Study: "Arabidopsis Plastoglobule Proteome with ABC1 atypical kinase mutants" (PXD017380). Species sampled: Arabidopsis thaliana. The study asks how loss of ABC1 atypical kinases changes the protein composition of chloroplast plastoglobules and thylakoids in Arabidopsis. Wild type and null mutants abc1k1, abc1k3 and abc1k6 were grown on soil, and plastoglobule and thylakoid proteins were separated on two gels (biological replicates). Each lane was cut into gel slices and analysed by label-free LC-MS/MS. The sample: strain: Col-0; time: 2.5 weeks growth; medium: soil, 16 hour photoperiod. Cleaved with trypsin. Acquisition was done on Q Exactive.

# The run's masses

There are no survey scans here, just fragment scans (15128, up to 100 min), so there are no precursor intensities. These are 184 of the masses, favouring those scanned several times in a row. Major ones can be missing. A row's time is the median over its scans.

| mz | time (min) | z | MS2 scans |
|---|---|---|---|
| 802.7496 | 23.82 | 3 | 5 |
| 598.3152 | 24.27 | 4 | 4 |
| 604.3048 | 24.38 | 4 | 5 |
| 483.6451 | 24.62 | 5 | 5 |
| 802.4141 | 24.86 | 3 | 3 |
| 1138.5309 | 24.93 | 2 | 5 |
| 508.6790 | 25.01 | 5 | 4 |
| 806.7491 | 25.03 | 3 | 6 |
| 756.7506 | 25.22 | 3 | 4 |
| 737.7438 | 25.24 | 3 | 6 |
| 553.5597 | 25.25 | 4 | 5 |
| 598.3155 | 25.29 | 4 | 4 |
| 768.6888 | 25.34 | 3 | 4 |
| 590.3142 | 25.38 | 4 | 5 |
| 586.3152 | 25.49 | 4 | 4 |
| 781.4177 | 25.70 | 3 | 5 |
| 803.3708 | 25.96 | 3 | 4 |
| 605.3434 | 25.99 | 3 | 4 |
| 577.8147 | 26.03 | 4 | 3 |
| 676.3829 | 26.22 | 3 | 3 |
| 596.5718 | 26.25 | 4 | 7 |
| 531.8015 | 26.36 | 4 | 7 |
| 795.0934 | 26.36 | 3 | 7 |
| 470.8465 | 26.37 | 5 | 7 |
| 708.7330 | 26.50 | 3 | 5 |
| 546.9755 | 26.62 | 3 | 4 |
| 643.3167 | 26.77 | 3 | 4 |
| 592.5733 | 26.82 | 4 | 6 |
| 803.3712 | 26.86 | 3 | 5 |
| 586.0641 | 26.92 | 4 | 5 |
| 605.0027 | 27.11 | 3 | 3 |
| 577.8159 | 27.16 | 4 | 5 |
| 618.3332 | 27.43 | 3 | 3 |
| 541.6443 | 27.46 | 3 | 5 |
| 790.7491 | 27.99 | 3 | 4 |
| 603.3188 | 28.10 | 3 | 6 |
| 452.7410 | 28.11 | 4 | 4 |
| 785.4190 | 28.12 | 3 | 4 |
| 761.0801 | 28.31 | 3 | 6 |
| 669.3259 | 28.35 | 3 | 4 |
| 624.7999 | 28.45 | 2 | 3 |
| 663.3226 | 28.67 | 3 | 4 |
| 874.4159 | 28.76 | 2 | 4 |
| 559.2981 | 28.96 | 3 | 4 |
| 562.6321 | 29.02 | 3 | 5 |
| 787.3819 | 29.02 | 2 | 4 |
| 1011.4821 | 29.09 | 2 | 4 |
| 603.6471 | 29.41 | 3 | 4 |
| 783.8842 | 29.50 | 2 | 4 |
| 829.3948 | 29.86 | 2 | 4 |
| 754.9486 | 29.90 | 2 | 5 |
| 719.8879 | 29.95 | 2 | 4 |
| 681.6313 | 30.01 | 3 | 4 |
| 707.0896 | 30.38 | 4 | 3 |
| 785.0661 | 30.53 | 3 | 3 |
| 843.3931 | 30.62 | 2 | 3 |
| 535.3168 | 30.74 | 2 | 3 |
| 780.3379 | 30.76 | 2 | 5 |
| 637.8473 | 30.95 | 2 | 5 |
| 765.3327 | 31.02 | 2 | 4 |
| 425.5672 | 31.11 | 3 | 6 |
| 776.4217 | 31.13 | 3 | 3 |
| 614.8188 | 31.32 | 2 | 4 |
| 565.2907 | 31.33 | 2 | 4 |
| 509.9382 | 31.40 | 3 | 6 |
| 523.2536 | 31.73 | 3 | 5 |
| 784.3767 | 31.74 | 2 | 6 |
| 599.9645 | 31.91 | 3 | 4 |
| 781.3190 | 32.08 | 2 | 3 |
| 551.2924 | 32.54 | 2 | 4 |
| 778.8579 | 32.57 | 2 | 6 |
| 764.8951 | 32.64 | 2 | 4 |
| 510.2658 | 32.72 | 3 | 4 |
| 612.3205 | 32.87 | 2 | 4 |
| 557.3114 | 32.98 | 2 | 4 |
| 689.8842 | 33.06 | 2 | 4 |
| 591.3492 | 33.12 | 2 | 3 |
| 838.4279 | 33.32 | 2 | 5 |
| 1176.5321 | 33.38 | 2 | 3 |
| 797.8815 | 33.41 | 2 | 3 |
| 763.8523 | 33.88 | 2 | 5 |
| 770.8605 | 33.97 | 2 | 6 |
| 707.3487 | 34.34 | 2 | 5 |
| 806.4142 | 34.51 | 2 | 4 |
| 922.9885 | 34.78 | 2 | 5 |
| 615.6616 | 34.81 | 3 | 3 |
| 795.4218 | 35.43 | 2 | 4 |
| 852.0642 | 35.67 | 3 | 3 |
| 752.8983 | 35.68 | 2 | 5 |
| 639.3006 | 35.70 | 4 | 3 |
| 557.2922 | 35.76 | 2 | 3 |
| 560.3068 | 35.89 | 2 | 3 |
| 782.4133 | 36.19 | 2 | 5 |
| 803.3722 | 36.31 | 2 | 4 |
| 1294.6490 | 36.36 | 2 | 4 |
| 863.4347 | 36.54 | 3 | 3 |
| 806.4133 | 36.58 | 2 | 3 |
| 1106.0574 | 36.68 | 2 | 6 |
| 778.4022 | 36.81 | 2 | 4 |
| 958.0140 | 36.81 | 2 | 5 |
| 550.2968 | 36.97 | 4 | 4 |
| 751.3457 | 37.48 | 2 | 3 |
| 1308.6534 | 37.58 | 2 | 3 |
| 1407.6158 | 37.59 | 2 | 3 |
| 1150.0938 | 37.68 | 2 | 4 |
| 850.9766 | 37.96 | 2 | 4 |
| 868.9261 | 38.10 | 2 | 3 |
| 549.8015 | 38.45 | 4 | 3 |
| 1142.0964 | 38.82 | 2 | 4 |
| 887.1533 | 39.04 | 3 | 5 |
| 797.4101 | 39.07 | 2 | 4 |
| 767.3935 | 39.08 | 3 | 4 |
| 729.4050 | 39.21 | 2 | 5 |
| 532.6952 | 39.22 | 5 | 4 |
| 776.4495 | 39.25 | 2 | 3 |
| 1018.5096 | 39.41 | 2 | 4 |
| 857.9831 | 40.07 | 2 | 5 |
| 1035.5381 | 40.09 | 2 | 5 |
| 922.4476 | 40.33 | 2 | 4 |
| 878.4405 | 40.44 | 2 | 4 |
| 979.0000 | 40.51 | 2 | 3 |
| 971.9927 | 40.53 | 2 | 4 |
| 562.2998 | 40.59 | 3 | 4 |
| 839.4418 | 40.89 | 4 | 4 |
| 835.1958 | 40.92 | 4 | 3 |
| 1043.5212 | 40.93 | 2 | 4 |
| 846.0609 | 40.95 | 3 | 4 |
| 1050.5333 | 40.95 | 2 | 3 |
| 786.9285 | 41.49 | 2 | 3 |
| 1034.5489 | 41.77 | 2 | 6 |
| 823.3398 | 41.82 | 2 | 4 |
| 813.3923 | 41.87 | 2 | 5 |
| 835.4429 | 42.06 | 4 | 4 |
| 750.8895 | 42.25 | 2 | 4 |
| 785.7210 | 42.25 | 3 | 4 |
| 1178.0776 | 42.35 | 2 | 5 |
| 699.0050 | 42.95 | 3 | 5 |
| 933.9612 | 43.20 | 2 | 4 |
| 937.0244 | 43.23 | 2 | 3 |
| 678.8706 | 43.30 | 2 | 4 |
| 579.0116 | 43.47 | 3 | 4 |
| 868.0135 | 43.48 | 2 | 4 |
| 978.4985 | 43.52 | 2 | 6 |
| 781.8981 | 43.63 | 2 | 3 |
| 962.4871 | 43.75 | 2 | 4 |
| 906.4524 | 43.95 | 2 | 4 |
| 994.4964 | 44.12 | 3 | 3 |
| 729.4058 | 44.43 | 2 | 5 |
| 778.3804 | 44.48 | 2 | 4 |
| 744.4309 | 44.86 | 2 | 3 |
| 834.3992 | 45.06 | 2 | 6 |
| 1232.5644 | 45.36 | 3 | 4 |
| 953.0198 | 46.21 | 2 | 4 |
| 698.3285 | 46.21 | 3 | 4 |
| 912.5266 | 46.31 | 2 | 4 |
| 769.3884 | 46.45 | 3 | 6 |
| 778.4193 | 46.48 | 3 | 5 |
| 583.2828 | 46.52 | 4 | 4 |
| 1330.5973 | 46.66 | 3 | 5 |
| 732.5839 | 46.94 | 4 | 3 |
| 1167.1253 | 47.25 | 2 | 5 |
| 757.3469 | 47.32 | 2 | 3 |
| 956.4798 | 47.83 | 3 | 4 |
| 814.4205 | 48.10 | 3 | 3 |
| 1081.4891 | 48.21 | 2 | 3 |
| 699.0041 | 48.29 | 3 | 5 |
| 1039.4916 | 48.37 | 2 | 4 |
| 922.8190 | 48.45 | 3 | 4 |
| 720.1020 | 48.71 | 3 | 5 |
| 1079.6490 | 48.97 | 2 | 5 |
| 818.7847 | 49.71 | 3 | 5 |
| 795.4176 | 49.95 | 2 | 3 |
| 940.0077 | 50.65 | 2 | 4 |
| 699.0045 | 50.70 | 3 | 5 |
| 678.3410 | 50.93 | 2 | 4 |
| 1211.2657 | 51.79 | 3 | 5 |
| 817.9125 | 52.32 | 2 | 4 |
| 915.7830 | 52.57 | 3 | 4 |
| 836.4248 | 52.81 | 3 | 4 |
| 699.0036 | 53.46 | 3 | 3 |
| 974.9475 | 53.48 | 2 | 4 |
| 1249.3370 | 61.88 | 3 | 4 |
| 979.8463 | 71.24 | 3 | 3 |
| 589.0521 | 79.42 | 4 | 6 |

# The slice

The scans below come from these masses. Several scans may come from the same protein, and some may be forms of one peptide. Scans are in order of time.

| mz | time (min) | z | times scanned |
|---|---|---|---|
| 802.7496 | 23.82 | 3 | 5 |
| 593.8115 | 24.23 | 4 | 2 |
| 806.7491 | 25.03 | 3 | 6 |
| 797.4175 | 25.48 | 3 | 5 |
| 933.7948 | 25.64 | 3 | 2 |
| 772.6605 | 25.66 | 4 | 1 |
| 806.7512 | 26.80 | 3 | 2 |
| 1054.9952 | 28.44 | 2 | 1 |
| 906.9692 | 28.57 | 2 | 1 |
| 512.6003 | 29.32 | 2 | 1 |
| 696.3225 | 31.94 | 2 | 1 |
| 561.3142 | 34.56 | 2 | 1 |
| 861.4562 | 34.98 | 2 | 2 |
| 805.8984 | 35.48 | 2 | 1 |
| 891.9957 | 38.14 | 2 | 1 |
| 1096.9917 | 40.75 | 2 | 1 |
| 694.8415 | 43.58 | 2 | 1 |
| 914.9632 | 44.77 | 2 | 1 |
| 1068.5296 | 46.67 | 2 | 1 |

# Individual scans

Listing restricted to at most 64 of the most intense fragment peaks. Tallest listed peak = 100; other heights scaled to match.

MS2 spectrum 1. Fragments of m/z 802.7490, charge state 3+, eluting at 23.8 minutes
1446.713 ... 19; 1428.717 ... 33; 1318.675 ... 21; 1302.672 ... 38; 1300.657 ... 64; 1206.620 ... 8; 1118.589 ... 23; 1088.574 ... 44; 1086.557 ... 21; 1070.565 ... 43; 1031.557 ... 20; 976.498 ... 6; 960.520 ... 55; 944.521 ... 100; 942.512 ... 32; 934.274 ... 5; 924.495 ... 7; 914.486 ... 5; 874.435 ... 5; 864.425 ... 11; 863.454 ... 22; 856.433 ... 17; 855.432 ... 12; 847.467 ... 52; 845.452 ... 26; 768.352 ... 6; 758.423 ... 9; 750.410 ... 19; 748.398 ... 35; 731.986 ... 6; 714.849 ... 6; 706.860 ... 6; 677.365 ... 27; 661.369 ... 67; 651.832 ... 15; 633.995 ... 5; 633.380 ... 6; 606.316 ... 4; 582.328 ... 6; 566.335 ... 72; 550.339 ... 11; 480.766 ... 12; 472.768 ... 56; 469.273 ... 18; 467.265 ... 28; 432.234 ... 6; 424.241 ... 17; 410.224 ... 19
Marked peaks: 424.241 = y8++; 469.273 = y4; 472.768 = y9++; 480.766 = b9++; 550.339 = internal PQKPV; 566.335 = y5; 661.369 = b6-H2O; 714.849 = y14-H2O++; 750.410 = y7; 758.423 = b7-H2O; 847.467 = y8; 855.432 = y17-H2O++; 864.425 = y17++; 942.512 = b9-H2O; 944.521 = y9; 960.520 = b9; 1031.557 = y10; 1070.565 = b10-H2O; 1088.574 = b10; 1118.589 = y11; 1300.657 = y13-H2O; 1318.675 = y13; 1428.717 = y14-H2O; 1446.713 = y14
Possible peptides:
1. EPQKPVPPSQP[Oxidation]SSSPPPSPPPQK	low, 40%
2. anything else	low, 60%

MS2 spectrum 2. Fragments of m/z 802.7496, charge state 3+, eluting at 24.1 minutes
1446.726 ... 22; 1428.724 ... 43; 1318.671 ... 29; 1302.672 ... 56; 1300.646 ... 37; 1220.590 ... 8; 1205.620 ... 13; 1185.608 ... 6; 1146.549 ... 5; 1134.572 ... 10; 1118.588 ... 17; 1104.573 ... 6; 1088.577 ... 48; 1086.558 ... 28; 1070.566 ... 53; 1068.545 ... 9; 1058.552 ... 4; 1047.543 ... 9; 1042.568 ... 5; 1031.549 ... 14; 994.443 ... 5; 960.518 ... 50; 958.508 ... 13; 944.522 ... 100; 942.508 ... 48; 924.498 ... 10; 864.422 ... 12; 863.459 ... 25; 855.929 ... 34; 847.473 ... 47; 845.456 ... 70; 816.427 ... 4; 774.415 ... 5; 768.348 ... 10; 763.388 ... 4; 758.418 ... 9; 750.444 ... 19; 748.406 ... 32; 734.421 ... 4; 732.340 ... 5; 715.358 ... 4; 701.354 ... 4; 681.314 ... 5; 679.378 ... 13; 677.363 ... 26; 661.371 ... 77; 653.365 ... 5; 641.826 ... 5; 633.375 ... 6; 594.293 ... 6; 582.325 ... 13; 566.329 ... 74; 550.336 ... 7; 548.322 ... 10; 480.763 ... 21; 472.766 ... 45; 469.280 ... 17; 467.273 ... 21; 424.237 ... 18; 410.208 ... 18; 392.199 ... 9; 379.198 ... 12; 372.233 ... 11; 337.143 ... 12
Marked peaks: nothing assigned
Possible peptides: no peptide assigned

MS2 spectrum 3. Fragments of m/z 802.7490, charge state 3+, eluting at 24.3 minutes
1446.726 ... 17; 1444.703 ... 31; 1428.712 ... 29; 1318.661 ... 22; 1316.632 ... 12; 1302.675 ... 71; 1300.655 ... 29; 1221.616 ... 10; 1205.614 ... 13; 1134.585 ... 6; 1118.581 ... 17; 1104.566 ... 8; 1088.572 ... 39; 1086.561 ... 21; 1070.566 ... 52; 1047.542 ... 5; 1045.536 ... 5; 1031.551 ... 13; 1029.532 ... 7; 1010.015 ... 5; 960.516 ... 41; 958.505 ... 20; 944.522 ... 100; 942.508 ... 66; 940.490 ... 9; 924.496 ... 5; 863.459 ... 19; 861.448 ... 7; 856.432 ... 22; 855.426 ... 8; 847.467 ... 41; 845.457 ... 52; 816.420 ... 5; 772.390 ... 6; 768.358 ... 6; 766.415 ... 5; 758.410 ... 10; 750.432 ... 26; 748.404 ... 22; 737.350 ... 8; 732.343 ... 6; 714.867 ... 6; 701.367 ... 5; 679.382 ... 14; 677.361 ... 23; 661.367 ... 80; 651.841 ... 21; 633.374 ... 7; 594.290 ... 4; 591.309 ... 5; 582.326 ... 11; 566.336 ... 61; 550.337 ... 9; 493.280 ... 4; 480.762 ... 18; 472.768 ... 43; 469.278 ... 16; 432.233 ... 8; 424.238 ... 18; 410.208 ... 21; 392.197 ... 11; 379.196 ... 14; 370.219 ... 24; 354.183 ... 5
Marked peaks: 379.196 = internal SPPP; 424.238 = y8++; 469.278 = y4; 472.768 = y9++; 480.762 = b9++; 550.337 = internal PQKPV; 566.336 = y5; 661.367 = b6-H2O; 679.382 = b6; 714.867 = y14-H2O++; 758.410 = b7-H2O; 847.467 = y8; 855.426 = y17-H2O++; 942.508 = b9-H2O; 944.522 = y9; 960.516 = b9; 1031.551 = y10; 1070.566 = b10-H2O; 1088.572 = b10; 1118.581 = y11; 1205.614 = y12; 1300.655 = y13-H2O; 1318.661 = y13; 1428.712 = y14-H2O; 1444.703 = b14-H2O; 1446.726 = y14
Possible peptides:
1. EPQKPVPPSQP[Oxidation]SSSPPPSPPPQK	moderate, 70%
2. anything else	very low, 30%

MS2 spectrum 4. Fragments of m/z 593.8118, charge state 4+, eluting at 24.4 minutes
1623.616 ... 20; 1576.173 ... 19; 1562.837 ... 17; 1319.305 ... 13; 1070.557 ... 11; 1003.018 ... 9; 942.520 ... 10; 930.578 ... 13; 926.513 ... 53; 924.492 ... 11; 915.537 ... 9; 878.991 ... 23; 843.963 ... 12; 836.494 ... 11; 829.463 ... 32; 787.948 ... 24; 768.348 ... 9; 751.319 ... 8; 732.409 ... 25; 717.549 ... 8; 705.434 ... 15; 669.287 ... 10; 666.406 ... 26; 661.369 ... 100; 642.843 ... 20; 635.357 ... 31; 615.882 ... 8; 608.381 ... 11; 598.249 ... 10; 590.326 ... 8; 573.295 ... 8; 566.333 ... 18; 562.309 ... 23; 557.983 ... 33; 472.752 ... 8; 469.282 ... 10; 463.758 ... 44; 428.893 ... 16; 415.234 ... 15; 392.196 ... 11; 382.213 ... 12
Marked peaks: 415.234 = y8++; 463.758 = y9++; 469.282 = y4; 562.309 = b5-H2O; 566.333 = y5; 635.357 = y6; 642.843 = y13++; 661.369 = b6-H2O; 732.409 = y7; 829.463 = y8; 926.513 = y9; 942.520 = b9-H2O; 1070.557 = b10-H2O
Possible peptides:
1. EPQKPVPPSQPSSSPPPS[Dehydrated]PPPQK	low, 40%
2. anything else	low, 60%

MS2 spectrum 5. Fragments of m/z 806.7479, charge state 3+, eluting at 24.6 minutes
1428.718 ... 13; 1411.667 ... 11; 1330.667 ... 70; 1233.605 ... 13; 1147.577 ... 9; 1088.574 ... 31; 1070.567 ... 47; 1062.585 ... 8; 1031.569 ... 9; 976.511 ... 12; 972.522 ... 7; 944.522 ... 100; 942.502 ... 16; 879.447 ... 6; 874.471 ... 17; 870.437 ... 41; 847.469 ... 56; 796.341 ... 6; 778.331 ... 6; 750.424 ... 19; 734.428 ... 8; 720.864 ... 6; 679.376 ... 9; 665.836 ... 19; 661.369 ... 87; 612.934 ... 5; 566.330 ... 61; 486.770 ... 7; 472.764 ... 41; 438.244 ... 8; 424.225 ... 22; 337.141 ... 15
Marked peaks: 472.764 = y9++; 566.330 = y5; 661.369 = b6-H2O; 665.836 = y13++; 679.376 = b6; 720.864 = y14-H2O++; 847.469 = y8; 870.437 = y17++; 942.502 = b9-H2O; 944.522 = y9; 1070.567 = b10-H2O; 1088.574 = b10; 1233.605 = y12; 1330.667 = y13
Possible peptides:
1. EPQKPVPPSQPS[Formyl]SSPPPSPPPQK	very low, 15%
2. EPQKPVPPSQPSS[Formyl]SPPPSPPPQK	very low, 15%
3. EPQKPVPPSQPSSS[Formyl]PPPSPPPQK	very low, 5%
4. anything else	moderate, 65%

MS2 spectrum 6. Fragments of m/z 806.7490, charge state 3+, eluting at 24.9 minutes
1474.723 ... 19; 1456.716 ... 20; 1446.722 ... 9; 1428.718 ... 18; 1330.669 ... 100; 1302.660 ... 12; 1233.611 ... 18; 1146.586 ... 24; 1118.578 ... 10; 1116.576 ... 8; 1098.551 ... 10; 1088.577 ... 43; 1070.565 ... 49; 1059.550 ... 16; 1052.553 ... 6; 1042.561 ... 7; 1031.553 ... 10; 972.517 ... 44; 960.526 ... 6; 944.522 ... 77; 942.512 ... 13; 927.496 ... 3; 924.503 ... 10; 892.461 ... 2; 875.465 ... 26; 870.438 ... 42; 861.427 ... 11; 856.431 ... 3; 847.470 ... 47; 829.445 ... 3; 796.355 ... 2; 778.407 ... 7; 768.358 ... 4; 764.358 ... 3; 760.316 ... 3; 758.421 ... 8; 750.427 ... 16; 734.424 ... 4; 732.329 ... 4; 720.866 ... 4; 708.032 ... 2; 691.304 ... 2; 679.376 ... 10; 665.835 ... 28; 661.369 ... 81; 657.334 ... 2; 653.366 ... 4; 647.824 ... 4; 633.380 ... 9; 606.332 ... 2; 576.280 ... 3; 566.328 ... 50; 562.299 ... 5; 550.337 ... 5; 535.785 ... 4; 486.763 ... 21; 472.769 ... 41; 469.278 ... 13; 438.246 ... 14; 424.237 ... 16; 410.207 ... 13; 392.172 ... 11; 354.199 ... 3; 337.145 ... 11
Marked peaks: 410.207 = internal PPSQ; 424.237 = y8++; 469.278 = y4; 472.769 = y9++; 535.785 = b10-H2O++; 550.337 = internal PQKPV; 562.299 = b5-H2O; 566.328 = y5; 653.366 = y6; 657.334 = y13-NH3++; 661.369 = b6-H2O; 665.835 = y13++; 679.376 = b6; 720.866 = y14-H2O++; 750.427 = y7; 758.421 = b7-H2O; 829.445 = y8-H2O; 847.470 = y8; 861.427 = y17-H2O++; 870.438 = y17++; 927.496 = y9-NH3; 942.512 = b9-H2O; 944.522 = y9; 960.526 = b9; 1059.550 = y10; 1070.565 = b10-H2O; 1088.577 = b10; 1146.586 = y11; 1233.611 = y12; 1330.669 = y13; 1446.722 = a14; 1456.716 = b14-H2O; 1474.723 = b14
Possible peptides:
1. EPQKPVPPSQPSSS[Formyl]PPPSPPPQK	low, 60%
2. EPQKPVPPSQPSS[Formyl]SPPPSPPPQK	very low, 20%
3. EPQKPVPPSQPS[Formyl]SSPPPSPPPQK	very low, 5%

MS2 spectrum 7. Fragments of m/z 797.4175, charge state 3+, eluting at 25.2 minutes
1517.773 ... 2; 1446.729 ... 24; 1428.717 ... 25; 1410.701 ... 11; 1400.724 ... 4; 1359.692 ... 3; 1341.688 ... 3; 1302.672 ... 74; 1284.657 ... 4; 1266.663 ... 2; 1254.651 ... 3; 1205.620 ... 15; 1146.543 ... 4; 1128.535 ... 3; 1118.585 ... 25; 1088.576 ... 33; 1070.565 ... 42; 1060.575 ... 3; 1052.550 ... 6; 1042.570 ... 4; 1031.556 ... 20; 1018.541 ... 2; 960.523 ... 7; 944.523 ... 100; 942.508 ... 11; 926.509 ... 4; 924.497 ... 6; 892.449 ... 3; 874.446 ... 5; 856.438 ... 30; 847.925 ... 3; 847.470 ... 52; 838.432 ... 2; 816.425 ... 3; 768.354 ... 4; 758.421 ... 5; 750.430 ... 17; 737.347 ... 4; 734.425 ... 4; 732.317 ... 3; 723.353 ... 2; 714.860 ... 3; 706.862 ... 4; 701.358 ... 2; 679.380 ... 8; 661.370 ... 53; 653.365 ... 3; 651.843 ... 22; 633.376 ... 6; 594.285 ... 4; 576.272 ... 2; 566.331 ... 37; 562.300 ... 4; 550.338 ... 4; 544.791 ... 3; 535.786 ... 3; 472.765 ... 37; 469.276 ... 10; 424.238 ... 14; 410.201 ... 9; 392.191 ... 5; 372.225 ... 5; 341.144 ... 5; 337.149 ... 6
Marked peaks: 337.149 = b3-H2O; 372.225 = y3; 424.238 = y8++; 469.276 = y4; 472.765 = y9++; 535.786 = b10-H2O++; 544.791 = b10++; 550.338 = internal PQKPV; 562.300 = b5-H2O; 566.331 = y5; 651.843 = y13++; 653.365 = y6; 661.370 = b6-H2O; 679.380 = b6; 706.862 = y14-H2O++; 714.860 = b14-H2O++; 758.421 = b7-H2O; 847.470 = y8; 847.925 = y17-NH3++; 856.438 = y17++; 926.509 = y9-H2O; 942.508 = b9-H2O; 944.523 = y9; 960.523 = b9; 1018.541 = y20++; 1031.556 = y10; 1060.575 = a10; 1070.565 = b10-H2O; 1088.576 = b10; 1118.585 = y11; 1205.620 = y12; 1254.651 = b12-H2O; 1284.657 = y13-H2O; 1302.672 = y13; 1341.688 = b13-H2O; 1359.692 = b13; 1428.717 = b14-H2O; 1446.729 = b14; 1517.773 = y15
Possible peptides:
1. EPQKPVPPSQPSSSPPPSPPPQK	very high, 99%

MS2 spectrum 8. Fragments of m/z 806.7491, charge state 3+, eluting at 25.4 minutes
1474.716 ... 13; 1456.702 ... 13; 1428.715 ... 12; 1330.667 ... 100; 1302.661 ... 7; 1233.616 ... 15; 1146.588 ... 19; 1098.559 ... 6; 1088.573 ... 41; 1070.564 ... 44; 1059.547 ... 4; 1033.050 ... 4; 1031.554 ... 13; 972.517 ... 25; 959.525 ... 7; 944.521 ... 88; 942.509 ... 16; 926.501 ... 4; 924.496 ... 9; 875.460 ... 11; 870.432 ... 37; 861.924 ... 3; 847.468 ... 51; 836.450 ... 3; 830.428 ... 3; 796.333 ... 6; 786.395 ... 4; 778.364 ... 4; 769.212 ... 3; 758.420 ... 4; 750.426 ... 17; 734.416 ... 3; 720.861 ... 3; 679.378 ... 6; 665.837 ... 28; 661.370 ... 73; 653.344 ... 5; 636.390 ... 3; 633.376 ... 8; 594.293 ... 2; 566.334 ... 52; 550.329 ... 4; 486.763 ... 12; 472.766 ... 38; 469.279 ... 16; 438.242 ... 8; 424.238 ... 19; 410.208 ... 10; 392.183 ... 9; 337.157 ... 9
Marked peaks: 337.157 = b3-H2O; 410.208 = internal PPSQ; 424.238 = y8++; 469.279 = y4; 472.766 = y9++; 566.334 = y5; 594.293 = internal PPSQPS; 661.370 = b6-H2O; 665.837 = y13++; 679.378 = b6; 720.861 = y14-H2O++; 750.426 = y7; 758.420 = b7-H2O; 786.395 = b15++; 847.468 = y8; 861.924 = y17-NH3++; 870.432 = y17++; 926.501 = y9-H2O; 942.509 = b9-H2O; 944.521 = y9; 1031.554 = y10; 1070.564 = b10-H2O; 1088.573 = b10; 1146.588 = y11; 1233.616 = y12; 1330.667 = y13; 1456.702 = b14-H2O; 1474.716 = b14
Possible peptides:
1. EPQKPVPPSQPSS[Formyl]SPPPSPPPQK	very low, 30%
2. EPQKPVPPSQPSSS[Formyl]PPPSPPPQK	very low, 10%
3. anything else	low, 60%

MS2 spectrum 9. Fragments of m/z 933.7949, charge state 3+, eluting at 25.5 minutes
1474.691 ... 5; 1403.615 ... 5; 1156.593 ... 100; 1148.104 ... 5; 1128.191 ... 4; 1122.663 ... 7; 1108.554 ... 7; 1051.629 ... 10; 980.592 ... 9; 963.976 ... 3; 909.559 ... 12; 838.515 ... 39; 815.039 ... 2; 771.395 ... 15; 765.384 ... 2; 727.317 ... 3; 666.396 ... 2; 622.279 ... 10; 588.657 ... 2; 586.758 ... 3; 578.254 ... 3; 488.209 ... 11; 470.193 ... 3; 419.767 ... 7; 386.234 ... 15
Marked peaks: nothing assigned
Possible peptides: unidentified

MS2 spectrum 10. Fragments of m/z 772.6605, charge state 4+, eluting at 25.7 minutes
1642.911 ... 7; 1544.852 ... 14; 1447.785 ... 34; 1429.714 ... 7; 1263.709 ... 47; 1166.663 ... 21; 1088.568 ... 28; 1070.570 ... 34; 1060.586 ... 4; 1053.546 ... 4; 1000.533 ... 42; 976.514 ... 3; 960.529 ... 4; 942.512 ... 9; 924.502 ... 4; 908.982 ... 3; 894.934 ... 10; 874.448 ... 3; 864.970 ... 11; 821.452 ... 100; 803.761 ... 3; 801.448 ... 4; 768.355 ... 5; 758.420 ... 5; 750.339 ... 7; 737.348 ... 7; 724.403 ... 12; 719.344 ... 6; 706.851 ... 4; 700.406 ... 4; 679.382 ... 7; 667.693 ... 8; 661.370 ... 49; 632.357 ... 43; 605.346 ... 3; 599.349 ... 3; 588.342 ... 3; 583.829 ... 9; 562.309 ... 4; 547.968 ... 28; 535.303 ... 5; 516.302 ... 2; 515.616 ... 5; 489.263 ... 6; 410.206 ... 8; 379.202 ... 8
Marked peaks: 379.202 = internal SPPP; 410.206 = internal PPSQ; 489.263 = y5; 515.616 = y15+++; 535.303 = y10++; 547.968 = y16+++; 562.309 = b5-H2O; 583.829 = y11++; 588.342 = y6; 605.346 = internal PPPQK[Carbamidomethyl]; 632.357 = y12++; 661.370 = b6-H2O; 679.382 = b6; 724.403 = y14++; 758.420 = b7-H2O; 803.761 = y24+++; 821.452 = y16++; 864.970 = y17++; 942.512 = b9-H2O; 960.529 = b9; 1000.533 = y20++; 1060.586 = a10; 1070.570 = b10-H2O; 1088.568 = b10; 1166.663 = y11; 1263.709 = y12; 1429.714 = b14-NH3; 1447.785 = y14; 1544.852 = y15
Possible peptides:
1. EPQKPVPPSQPSSSPPPSPPPQK[Carbamidomethyl]AVAVDGK	very low, 35%
2. anything else	moderate, 65%

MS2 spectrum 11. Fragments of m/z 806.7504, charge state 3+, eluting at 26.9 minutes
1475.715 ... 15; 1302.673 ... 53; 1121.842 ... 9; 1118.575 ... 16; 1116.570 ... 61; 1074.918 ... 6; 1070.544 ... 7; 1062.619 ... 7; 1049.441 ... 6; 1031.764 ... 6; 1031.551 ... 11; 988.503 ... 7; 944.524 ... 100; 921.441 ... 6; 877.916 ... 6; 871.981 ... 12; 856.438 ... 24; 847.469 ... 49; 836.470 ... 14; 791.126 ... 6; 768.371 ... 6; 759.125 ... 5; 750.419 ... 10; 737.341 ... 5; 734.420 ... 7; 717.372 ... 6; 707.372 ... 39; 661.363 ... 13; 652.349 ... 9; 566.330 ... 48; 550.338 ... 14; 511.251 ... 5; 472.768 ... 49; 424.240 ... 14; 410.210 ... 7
Marked peaks: 424.240 = y8++; 472.768 = y9++; 511.251 = b4; 550.338 = internal PQKPV; 566.330 = y5; 707.372 = b6; 750.419 = y7; 847.469 = y8; 856.438 = y17++; 944.524 = y9; 988.503 = b9; 1031.551 = y10; 1116.570 = b10; 1118.575 = y11; 1302.673 = y13
Possible peptides:
1. [Formyl]-EPQKPVPPSQPSSSPPPSPPPQK	very low, 30%
2. anything else	moderate, 70%

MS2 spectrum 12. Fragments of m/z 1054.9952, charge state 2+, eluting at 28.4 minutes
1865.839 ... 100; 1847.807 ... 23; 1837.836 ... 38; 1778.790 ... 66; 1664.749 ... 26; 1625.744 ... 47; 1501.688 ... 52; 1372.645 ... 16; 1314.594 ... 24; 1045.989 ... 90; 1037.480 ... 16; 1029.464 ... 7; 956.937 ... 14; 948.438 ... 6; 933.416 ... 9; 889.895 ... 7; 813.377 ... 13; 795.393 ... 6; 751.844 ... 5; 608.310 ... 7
Marked peaks: 608.310 = y5; 795.393 = b8; 813.377 = y13++; 889.895 = b15++; 933.416 = b16++; 956.937 = y16++; 1029.464 = y8; 1045.989 = precursor-H2O++; 1314.594 = y10; 1372.645 = b12; 1501.688 = b13; 1625.744 = y13; 1664.749 = b14; 1778.790 = b15; 1837.836 = a16; 1847.807 = b16-H2O; 1865.839 = b16
Possible peptides:
1. PVASEPVDREYEEYNSPK	very high, 99%

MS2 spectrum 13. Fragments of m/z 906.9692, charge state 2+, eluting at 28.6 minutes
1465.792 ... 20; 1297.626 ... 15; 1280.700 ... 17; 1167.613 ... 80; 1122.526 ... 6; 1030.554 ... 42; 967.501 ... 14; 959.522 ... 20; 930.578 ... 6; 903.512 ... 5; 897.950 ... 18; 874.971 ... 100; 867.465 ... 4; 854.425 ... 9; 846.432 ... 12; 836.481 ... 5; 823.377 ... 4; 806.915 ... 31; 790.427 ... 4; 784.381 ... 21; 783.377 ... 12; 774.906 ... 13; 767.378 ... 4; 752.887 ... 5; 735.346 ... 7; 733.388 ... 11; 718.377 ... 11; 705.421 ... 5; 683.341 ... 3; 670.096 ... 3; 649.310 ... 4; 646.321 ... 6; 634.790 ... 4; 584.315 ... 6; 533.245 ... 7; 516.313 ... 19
Marked peaks: 516.313 = y5; 533.245 = b5; 584.315 = y11++; 646.321 = b6; 649.310 = b12++; 718.377 = y7; 733.388 = y14++; 774.906 = y15-CH4SO++; 783.377 = b7; 784.381 = b15++; 790.427 = b8-CH4SO; 806.915 = y15++; 846.432 = y8; 854.425 = b8; 874.971 = precursor-CH4SO++; 897.950 = precursor-H2O++; 903.512 = b9-CH4SO; 959.522 = y9; 967.501 = b9; 1030.554 = y10; 1167.613 = y11; 1280.700 = y12; 1297.626 = b12; 1465.792 = y14
Possible peptides:
1. TVM[Oxidation]GQIHAIQSDGNVVK	very high, 99%

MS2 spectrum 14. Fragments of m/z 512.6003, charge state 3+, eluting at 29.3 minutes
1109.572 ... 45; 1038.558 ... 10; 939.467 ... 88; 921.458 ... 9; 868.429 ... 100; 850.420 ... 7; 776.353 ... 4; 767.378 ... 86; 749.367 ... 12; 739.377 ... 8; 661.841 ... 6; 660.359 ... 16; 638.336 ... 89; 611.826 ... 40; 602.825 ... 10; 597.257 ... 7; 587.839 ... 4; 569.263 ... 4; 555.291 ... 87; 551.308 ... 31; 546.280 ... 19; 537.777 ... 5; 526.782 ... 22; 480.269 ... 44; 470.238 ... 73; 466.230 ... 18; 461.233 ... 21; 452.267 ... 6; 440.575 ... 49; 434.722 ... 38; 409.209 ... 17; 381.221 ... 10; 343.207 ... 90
Marked peaks: 343.207 = y3; 409.209 = b4-H2O; 434.722 = y8++; 440.575 = y13+++; 461.233 = y9-H2O++; 466.230 = b5-H2O; 470.238 = y9++; 480.269 = y4; 526.782 = y10++; 546.280 = y11-H2O++; 551.308 = y5; 555.291 = y11++; 602.825 = y12-H2O++; 611.826 = y12++; 638.336 = y6; 660.359 = y13++; 749.367 = y7-H2O; 767.378 = y7; 850.420 = y8-H2O; 868.429 = y8; 921.458 = y9-H2O; 939.467 = y9; 1109.572 = y11
Possible peptides:
1. ESPLGLATESAHPAR	very high, 99%

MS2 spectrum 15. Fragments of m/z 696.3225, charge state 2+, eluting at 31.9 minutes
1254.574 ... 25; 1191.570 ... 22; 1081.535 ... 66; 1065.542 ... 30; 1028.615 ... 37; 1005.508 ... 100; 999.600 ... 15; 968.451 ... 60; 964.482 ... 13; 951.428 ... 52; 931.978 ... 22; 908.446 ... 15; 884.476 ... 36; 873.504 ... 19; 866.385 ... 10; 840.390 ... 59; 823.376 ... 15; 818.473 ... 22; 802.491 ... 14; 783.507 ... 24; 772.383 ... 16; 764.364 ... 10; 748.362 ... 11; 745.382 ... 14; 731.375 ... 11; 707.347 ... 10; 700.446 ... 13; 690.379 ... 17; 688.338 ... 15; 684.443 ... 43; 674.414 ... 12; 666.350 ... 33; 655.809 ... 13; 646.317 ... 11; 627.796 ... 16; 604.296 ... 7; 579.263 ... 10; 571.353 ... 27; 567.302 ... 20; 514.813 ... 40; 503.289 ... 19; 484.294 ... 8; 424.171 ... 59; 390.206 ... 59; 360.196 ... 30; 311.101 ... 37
Marked peaks: 311.101 = b2; 390.206 = y3; 503.289 = y4; 579.263 = internal YLQC[Propionamide]; 666.350 = y5; 823.376 = y6-NH3; 840.390 = y6; 951.428 = y7-NH3; 968.451 = y7; 1081.535 = y8
Possible peptides:
1. M[Oxidation]YLQC[Propionamide]YINEK	high, 90%

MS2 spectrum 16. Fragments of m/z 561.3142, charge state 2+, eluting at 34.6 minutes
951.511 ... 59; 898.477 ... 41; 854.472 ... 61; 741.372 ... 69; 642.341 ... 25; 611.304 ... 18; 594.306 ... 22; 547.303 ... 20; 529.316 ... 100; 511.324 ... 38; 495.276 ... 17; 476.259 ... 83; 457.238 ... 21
Marked peaks: 457.238 = y3; 476.259 = y7++; 495.276 = internal PLFH; 594.306 = y4; 642.341 = internal PLFHF; 741.372 = y5; 951.511 = y7
Possible peptides:
1. AVPLFHFYK	very high, 99%

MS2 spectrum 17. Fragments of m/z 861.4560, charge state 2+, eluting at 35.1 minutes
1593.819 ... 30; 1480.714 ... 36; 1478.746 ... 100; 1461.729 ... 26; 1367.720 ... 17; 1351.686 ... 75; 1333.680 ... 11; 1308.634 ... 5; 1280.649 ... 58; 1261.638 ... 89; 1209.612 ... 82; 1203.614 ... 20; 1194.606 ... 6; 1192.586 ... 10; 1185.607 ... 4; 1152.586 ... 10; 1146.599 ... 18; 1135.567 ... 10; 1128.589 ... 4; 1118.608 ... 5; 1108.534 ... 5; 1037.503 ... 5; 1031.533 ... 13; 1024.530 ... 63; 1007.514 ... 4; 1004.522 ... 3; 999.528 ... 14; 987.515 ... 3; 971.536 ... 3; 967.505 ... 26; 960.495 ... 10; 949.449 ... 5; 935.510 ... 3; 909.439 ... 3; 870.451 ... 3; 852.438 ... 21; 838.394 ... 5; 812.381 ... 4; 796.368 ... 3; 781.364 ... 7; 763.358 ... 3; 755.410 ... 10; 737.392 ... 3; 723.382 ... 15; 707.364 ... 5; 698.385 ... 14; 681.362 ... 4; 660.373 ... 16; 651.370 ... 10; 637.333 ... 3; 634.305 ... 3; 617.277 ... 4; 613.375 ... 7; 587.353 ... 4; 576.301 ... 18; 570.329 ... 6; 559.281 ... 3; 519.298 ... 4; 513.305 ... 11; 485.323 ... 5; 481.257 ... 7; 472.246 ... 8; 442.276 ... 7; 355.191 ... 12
Marked peaks: 513.305 = b5; 519.298 = y4; 570.329 = b6; 681.362 = b7-NH3; 698.385 = b7; 723.382 = y6; 737.392 = b8-H2O; 755.410 = b8; 870.451 = y7; 967.505 = y8; 971.536 = a10; 999.528 = b10; 1007.514 = y9-NH3; 1024.530 = y9; 1118.608 = a11; 1128.589 = b11-H2O; 1135.567 = y10-NH3; 1146.599 = b11; 1152.586 = y10; 1185.607 = b12-H2O; 1192.586 = y11-NH3; 1203.614 = b12; 1209.612 = y11; 1280.649 = y12; 1333.680 = b13-NH3; 1351.686 = y13; 1461.729 = b14-NH3; 1478.746 = b14; 1480.714 = y14; 1593.819 = y15
Possible peptides:
1. KLEAAGQGPFFGFQPK	very high, 99%

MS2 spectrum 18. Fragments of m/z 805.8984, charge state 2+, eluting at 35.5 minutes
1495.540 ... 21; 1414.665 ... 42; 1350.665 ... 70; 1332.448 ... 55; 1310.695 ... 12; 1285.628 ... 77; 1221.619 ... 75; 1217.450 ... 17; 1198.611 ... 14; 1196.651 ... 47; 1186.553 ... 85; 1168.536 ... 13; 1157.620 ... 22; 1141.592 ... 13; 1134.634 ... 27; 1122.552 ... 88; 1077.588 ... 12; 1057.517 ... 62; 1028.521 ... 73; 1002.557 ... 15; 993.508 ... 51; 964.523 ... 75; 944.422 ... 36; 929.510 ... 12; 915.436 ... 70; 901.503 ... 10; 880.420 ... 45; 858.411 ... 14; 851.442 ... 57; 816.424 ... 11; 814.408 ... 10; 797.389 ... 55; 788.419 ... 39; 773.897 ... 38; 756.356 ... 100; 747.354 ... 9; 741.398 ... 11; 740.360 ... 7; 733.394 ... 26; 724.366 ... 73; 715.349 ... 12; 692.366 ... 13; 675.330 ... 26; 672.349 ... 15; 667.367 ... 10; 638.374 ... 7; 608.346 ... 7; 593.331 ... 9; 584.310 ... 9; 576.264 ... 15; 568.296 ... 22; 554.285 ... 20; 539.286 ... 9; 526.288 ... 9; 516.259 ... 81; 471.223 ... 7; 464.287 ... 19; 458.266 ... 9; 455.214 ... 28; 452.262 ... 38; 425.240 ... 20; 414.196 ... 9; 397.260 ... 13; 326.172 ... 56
Marked peaks: 326.172 = b3; 425.240 = b4; 455.214 = internal PEVE; 464.287 = y4; 526.288 = a5; 554.285 = b5; 568.296 = internal PEVEL; 593.331 = y5; 667.367 = b6; 724.366 = y13-CH4SO++; 733.394 = y7-CH4SO; 740.360 = y6; 747.354 = y13-H2O++; 756.356 = y13++; 773.897 = precursor-CH4SO++; 797.389 = y7; 814.408 = b7; 944.422 = y8; 993.508 = y9-CH4SO; 1057.517 = y9; 1122.552 = y10-CH4SO; 1168.536 = y10-H2O; 1186.553 = y10; 1221.619 = y11-CH4SO; 1285.628 = y11; 1350.665 = y12-CH4SO; 1414.665 = y12
Possible peptides:
1. VPEVELM[Oxidation]GM[Oxidation]EGFIK	very high, 99%
Likely also present: GLDQGILGGEGVPPM[Oxidation]R, 2+, precursor 806.41. Ions: 471.223 = b5; 516.259 = y4; 584.310 = b6; 672.349 = y6; 915.436 = y9; 1028.521 = y10

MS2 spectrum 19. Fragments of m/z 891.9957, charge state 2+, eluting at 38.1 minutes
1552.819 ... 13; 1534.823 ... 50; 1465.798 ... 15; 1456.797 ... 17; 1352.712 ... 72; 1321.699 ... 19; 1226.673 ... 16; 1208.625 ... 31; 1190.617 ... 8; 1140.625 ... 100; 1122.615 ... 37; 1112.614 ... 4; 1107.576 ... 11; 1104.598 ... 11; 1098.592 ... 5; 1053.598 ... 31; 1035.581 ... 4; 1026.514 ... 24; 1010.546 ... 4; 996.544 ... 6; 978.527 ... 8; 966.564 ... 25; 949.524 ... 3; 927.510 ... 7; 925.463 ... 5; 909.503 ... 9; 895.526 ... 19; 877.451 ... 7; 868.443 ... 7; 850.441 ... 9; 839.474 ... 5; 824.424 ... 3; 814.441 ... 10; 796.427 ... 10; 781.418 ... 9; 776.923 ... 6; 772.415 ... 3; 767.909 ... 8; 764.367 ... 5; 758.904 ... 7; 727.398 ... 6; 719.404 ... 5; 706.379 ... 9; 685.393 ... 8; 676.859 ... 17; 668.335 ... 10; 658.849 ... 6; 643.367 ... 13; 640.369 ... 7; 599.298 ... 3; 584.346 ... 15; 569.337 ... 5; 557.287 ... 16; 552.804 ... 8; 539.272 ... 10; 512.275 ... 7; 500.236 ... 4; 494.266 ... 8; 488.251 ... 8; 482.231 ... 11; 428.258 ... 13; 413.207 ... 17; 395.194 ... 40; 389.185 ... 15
Marked peaks: 413.207 = internal SPDL; 428.258 = b4; 512.275 = internal PDLSV; 557.287 = b5; 643.367 = y6; 668.335 = b13-NH3++; 676.859 = b13++; 685.393 = b6; 767.909 = b15-H2O++; 776.923 = b15++; 895.526 = b8; 949.524 = b9-NH3; 966.564 = b9; 1035.581 = b10-H2O; 1053.598 = b10; 1098.592 = y11; 1122.615 = b11-H2O; 1140.625 = b11; 1352.712 = b13; 1456.797 = y14; 1465.798 = b14; 1534.823 = b15-H2O; 1552.819 = b15
Possible peptides:
1. VNITEKPIASSPDLSVL	very high, 99%

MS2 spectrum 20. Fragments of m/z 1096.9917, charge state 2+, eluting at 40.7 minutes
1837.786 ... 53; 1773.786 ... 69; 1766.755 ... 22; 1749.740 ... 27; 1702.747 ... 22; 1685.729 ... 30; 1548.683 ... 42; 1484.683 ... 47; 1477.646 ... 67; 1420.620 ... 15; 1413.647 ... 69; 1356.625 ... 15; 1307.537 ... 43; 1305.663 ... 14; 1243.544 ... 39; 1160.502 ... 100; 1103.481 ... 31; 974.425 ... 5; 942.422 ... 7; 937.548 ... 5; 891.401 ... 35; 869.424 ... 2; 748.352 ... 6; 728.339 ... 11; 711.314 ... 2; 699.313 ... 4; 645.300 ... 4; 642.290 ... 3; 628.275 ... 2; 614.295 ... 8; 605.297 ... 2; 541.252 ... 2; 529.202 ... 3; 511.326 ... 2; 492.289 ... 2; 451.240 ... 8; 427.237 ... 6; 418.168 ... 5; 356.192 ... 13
Marked peaks: 356.192 = b3; 614.295 = y4; 628.275 = b5-NH3; 645.300 = b5; 699.313 = b6-NH3; 711.314 = y5-NH3; 728.339 = y5; 869.424 = b8-NH3; 891.401 = y6; 974.425 = y16-H2O++; 1103.481 = y8; 1160.502 = y9; 1243.544 = y10-CH4SO; 1307.537 = y10; 1356.625 = y11-CH4SO; 1413.647 = y12-CH4SO; 1420.620 = y11; 1477.646 = y12; 1484.683 = y13-CH4SO; 1548.683 = y13; 1702.747 = y14-CH4SO; 1749.740 = y14-NH3; 1766.755 = y14; 1773.786 = y15-CH4SO; 1837.786 = y15
Possible peptides:
1. NLQAW[Dioxidation]AGLM[Oxidation]GPDYNYFER	high, 90%

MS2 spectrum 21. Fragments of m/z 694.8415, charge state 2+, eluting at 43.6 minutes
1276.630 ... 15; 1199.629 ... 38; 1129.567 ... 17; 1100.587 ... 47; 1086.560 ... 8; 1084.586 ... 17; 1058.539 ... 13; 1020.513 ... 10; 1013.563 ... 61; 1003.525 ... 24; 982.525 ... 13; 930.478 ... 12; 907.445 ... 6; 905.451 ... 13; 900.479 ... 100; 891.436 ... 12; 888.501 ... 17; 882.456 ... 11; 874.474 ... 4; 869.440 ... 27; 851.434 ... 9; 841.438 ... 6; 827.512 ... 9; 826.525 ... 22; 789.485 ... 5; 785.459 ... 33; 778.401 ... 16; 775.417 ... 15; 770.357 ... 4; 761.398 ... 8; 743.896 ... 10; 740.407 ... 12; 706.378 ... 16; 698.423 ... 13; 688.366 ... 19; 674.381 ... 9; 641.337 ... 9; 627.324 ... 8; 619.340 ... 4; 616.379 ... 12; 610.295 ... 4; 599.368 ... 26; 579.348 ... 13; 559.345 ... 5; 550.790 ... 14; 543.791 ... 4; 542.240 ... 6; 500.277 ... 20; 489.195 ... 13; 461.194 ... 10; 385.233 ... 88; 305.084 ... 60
Marked peaks: 305.084 = b2; 489.195 = b4; 500.277 = y4; 698.423 = y6; 785.459 = y7; 882.456 = y8-H2O; 900.479 = y8; 1013.563 = y9; 1084.586 = y10; 1199.629 = y11
Possible peptides:
1. [Acetyl]-M[Oxidation]DAIDSVVDPLR	very high, 99%
Likely also present: KFETLSYLPDLTDVELAK, 3+, precursor 694.71. Ions: 559.345 = y5; 706.378 = b6; 775.417 = y7; 869.440 = b7; 888.501 = y8; 982.525 = b8; 1003.525 = y9; 1100.587 = y10

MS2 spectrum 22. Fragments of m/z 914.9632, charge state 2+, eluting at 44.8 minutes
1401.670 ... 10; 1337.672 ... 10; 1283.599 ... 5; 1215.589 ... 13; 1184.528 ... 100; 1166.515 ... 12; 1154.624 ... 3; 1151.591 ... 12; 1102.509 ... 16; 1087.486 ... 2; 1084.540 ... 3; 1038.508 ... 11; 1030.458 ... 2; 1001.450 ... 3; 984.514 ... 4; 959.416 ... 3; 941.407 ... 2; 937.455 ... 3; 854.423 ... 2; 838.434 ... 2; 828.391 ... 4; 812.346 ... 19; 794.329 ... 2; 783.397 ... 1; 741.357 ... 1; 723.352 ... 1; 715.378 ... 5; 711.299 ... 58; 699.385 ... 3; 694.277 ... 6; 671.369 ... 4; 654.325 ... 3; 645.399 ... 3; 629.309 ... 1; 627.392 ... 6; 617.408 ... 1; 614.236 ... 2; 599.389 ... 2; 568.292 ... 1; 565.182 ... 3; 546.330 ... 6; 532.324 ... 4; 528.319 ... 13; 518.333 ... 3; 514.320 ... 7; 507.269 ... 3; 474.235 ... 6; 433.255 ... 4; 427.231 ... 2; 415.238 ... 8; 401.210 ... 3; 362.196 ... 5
Marked peaks: nothing assigned
Possible peptides: no reliable match

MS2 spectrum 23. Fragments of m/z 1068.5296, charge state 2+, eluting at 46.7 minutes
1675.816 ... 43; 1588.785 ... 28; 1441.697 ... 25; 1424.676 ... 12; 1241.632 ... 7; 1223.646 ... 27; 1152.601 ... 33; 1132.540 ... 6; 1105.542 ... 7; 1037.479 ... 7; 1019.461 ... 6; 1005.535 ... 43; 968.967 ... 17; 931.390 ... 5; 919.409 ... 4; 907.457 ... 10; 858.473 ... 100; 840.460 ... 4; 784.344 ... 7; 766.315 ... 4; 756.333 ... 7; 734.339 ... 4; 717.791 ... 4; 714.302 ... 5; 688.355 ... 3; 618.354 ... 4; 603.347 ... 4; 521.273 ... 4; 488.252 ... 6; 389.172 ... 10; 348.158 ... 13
Marked peaks: 348.158 = internal PYS; 603.347 = y6; 840.460 = y9-H2O; 858.473 = y9; 1005.535 = y10; 1152.601 = y11; 1223.646 = y12; 1424.676 = y13-NH3; 1441.697 = y13; 1588.785 = y14; 1675.816 = y15
Possible peptides:
1. SIPYSFW[Dioxidation]AFFPTGNLTGAK	low, 40%
2. anything else	low, 60%

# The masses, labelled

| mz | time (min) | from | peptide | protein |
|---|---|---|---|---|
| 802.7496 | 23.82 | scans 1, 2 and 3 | EPQKPVPPSQP[Oxidation]SSSPPPSPPPQK (uncertain) | OHP2, if the peptide is right |
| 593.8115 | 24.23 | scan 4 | EPQKPVPPSQPSSSPPPS[Dehydrated]PPPQK (only a guess) | OHP2, if the peptide is right |
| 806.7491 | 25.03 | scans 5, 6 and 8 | EPQKPVPPSQPSSS[Formyl]PPPSPPPQK (site uncertain) | OHP2 |
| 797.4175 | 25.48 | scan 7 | EPQKPVPPSQPSSSPPPSPPPQK | OHP2 |
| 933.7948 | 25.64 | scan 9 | unknown | - |
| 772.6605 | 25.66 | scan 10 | EPQKPVPPSQPSSSPPPSPPPQK[Carbamidomethyl]AVAVDGK (only a guess) | OHP2, if the peptide is right |
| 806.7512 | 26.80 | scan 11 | [Formyl]-EPQKPVPPSQPSSSPPPSPPPQK (only a guess) | OHP2, if the peptide is right |
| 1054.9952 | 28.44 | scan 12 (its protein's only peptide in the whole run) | PVASEPVDREYEEYNSPK | LIR1 (rests on one peptide) |
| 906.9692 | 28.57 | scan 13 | TVM[Oxidation]GQIHAIQSDGNVVK | At5g50100 |
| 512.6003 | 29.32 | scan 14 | ESPLGLATESAHPAR | At2g20490 |
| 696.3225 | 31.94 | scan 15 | M[Oxidation]YLQC[Propionamide]YINEK | At2g20490 |
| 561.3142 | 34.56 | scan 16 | AVPLFHFYK | At1g07700 |
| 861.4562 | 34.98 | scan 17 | KLEAAGQGPFFGFQPK | OHP2 |
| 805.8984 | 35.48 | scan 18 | VPEVELM[Oxidation]GM[Oxidation]EGFIK | FTRA2 |
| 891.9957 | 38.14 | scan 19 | VNITEKPIASSPDLSVL | Clustered mitochondria protein homolog (A0A7G2EQQ3) |
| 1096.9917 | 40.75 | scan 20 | NLQAW[Dioxidation]AGLM[Oxidation]GPDYNYFER | PLAT1 |
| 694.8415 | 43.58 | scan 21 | [Acetyl]-M[Oxidation]DAIDSVVDPLR | SEC61G1 |
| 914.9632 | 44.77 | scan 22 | unknown | - |
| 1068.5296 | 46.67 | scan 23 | SIPYSFW[Dioxidation]AFFPTGNLTGAK (only a guess) | DUF2996 family protein (A0A178VV90), if the peptide is right |

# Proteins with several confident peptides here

- Scans 6, 7 and 17: 2 peptides of Light-harvesting complex-like protein OHP2, chloroplastic (OHP2, Q9FEC1). These scans cover residues 61-83 and 113-128 of its 172 residues. Scans 1, 3, 4, 5, 8, 10 and 11 may belong here too.
- Scans 14 and 15: 2 peptides of H/ACA ribonucleoprotein complex subunit 3-like protein (At2g20490, Q93XX8). These scans cover residues 1-10 and 20-34 of its 64 residues.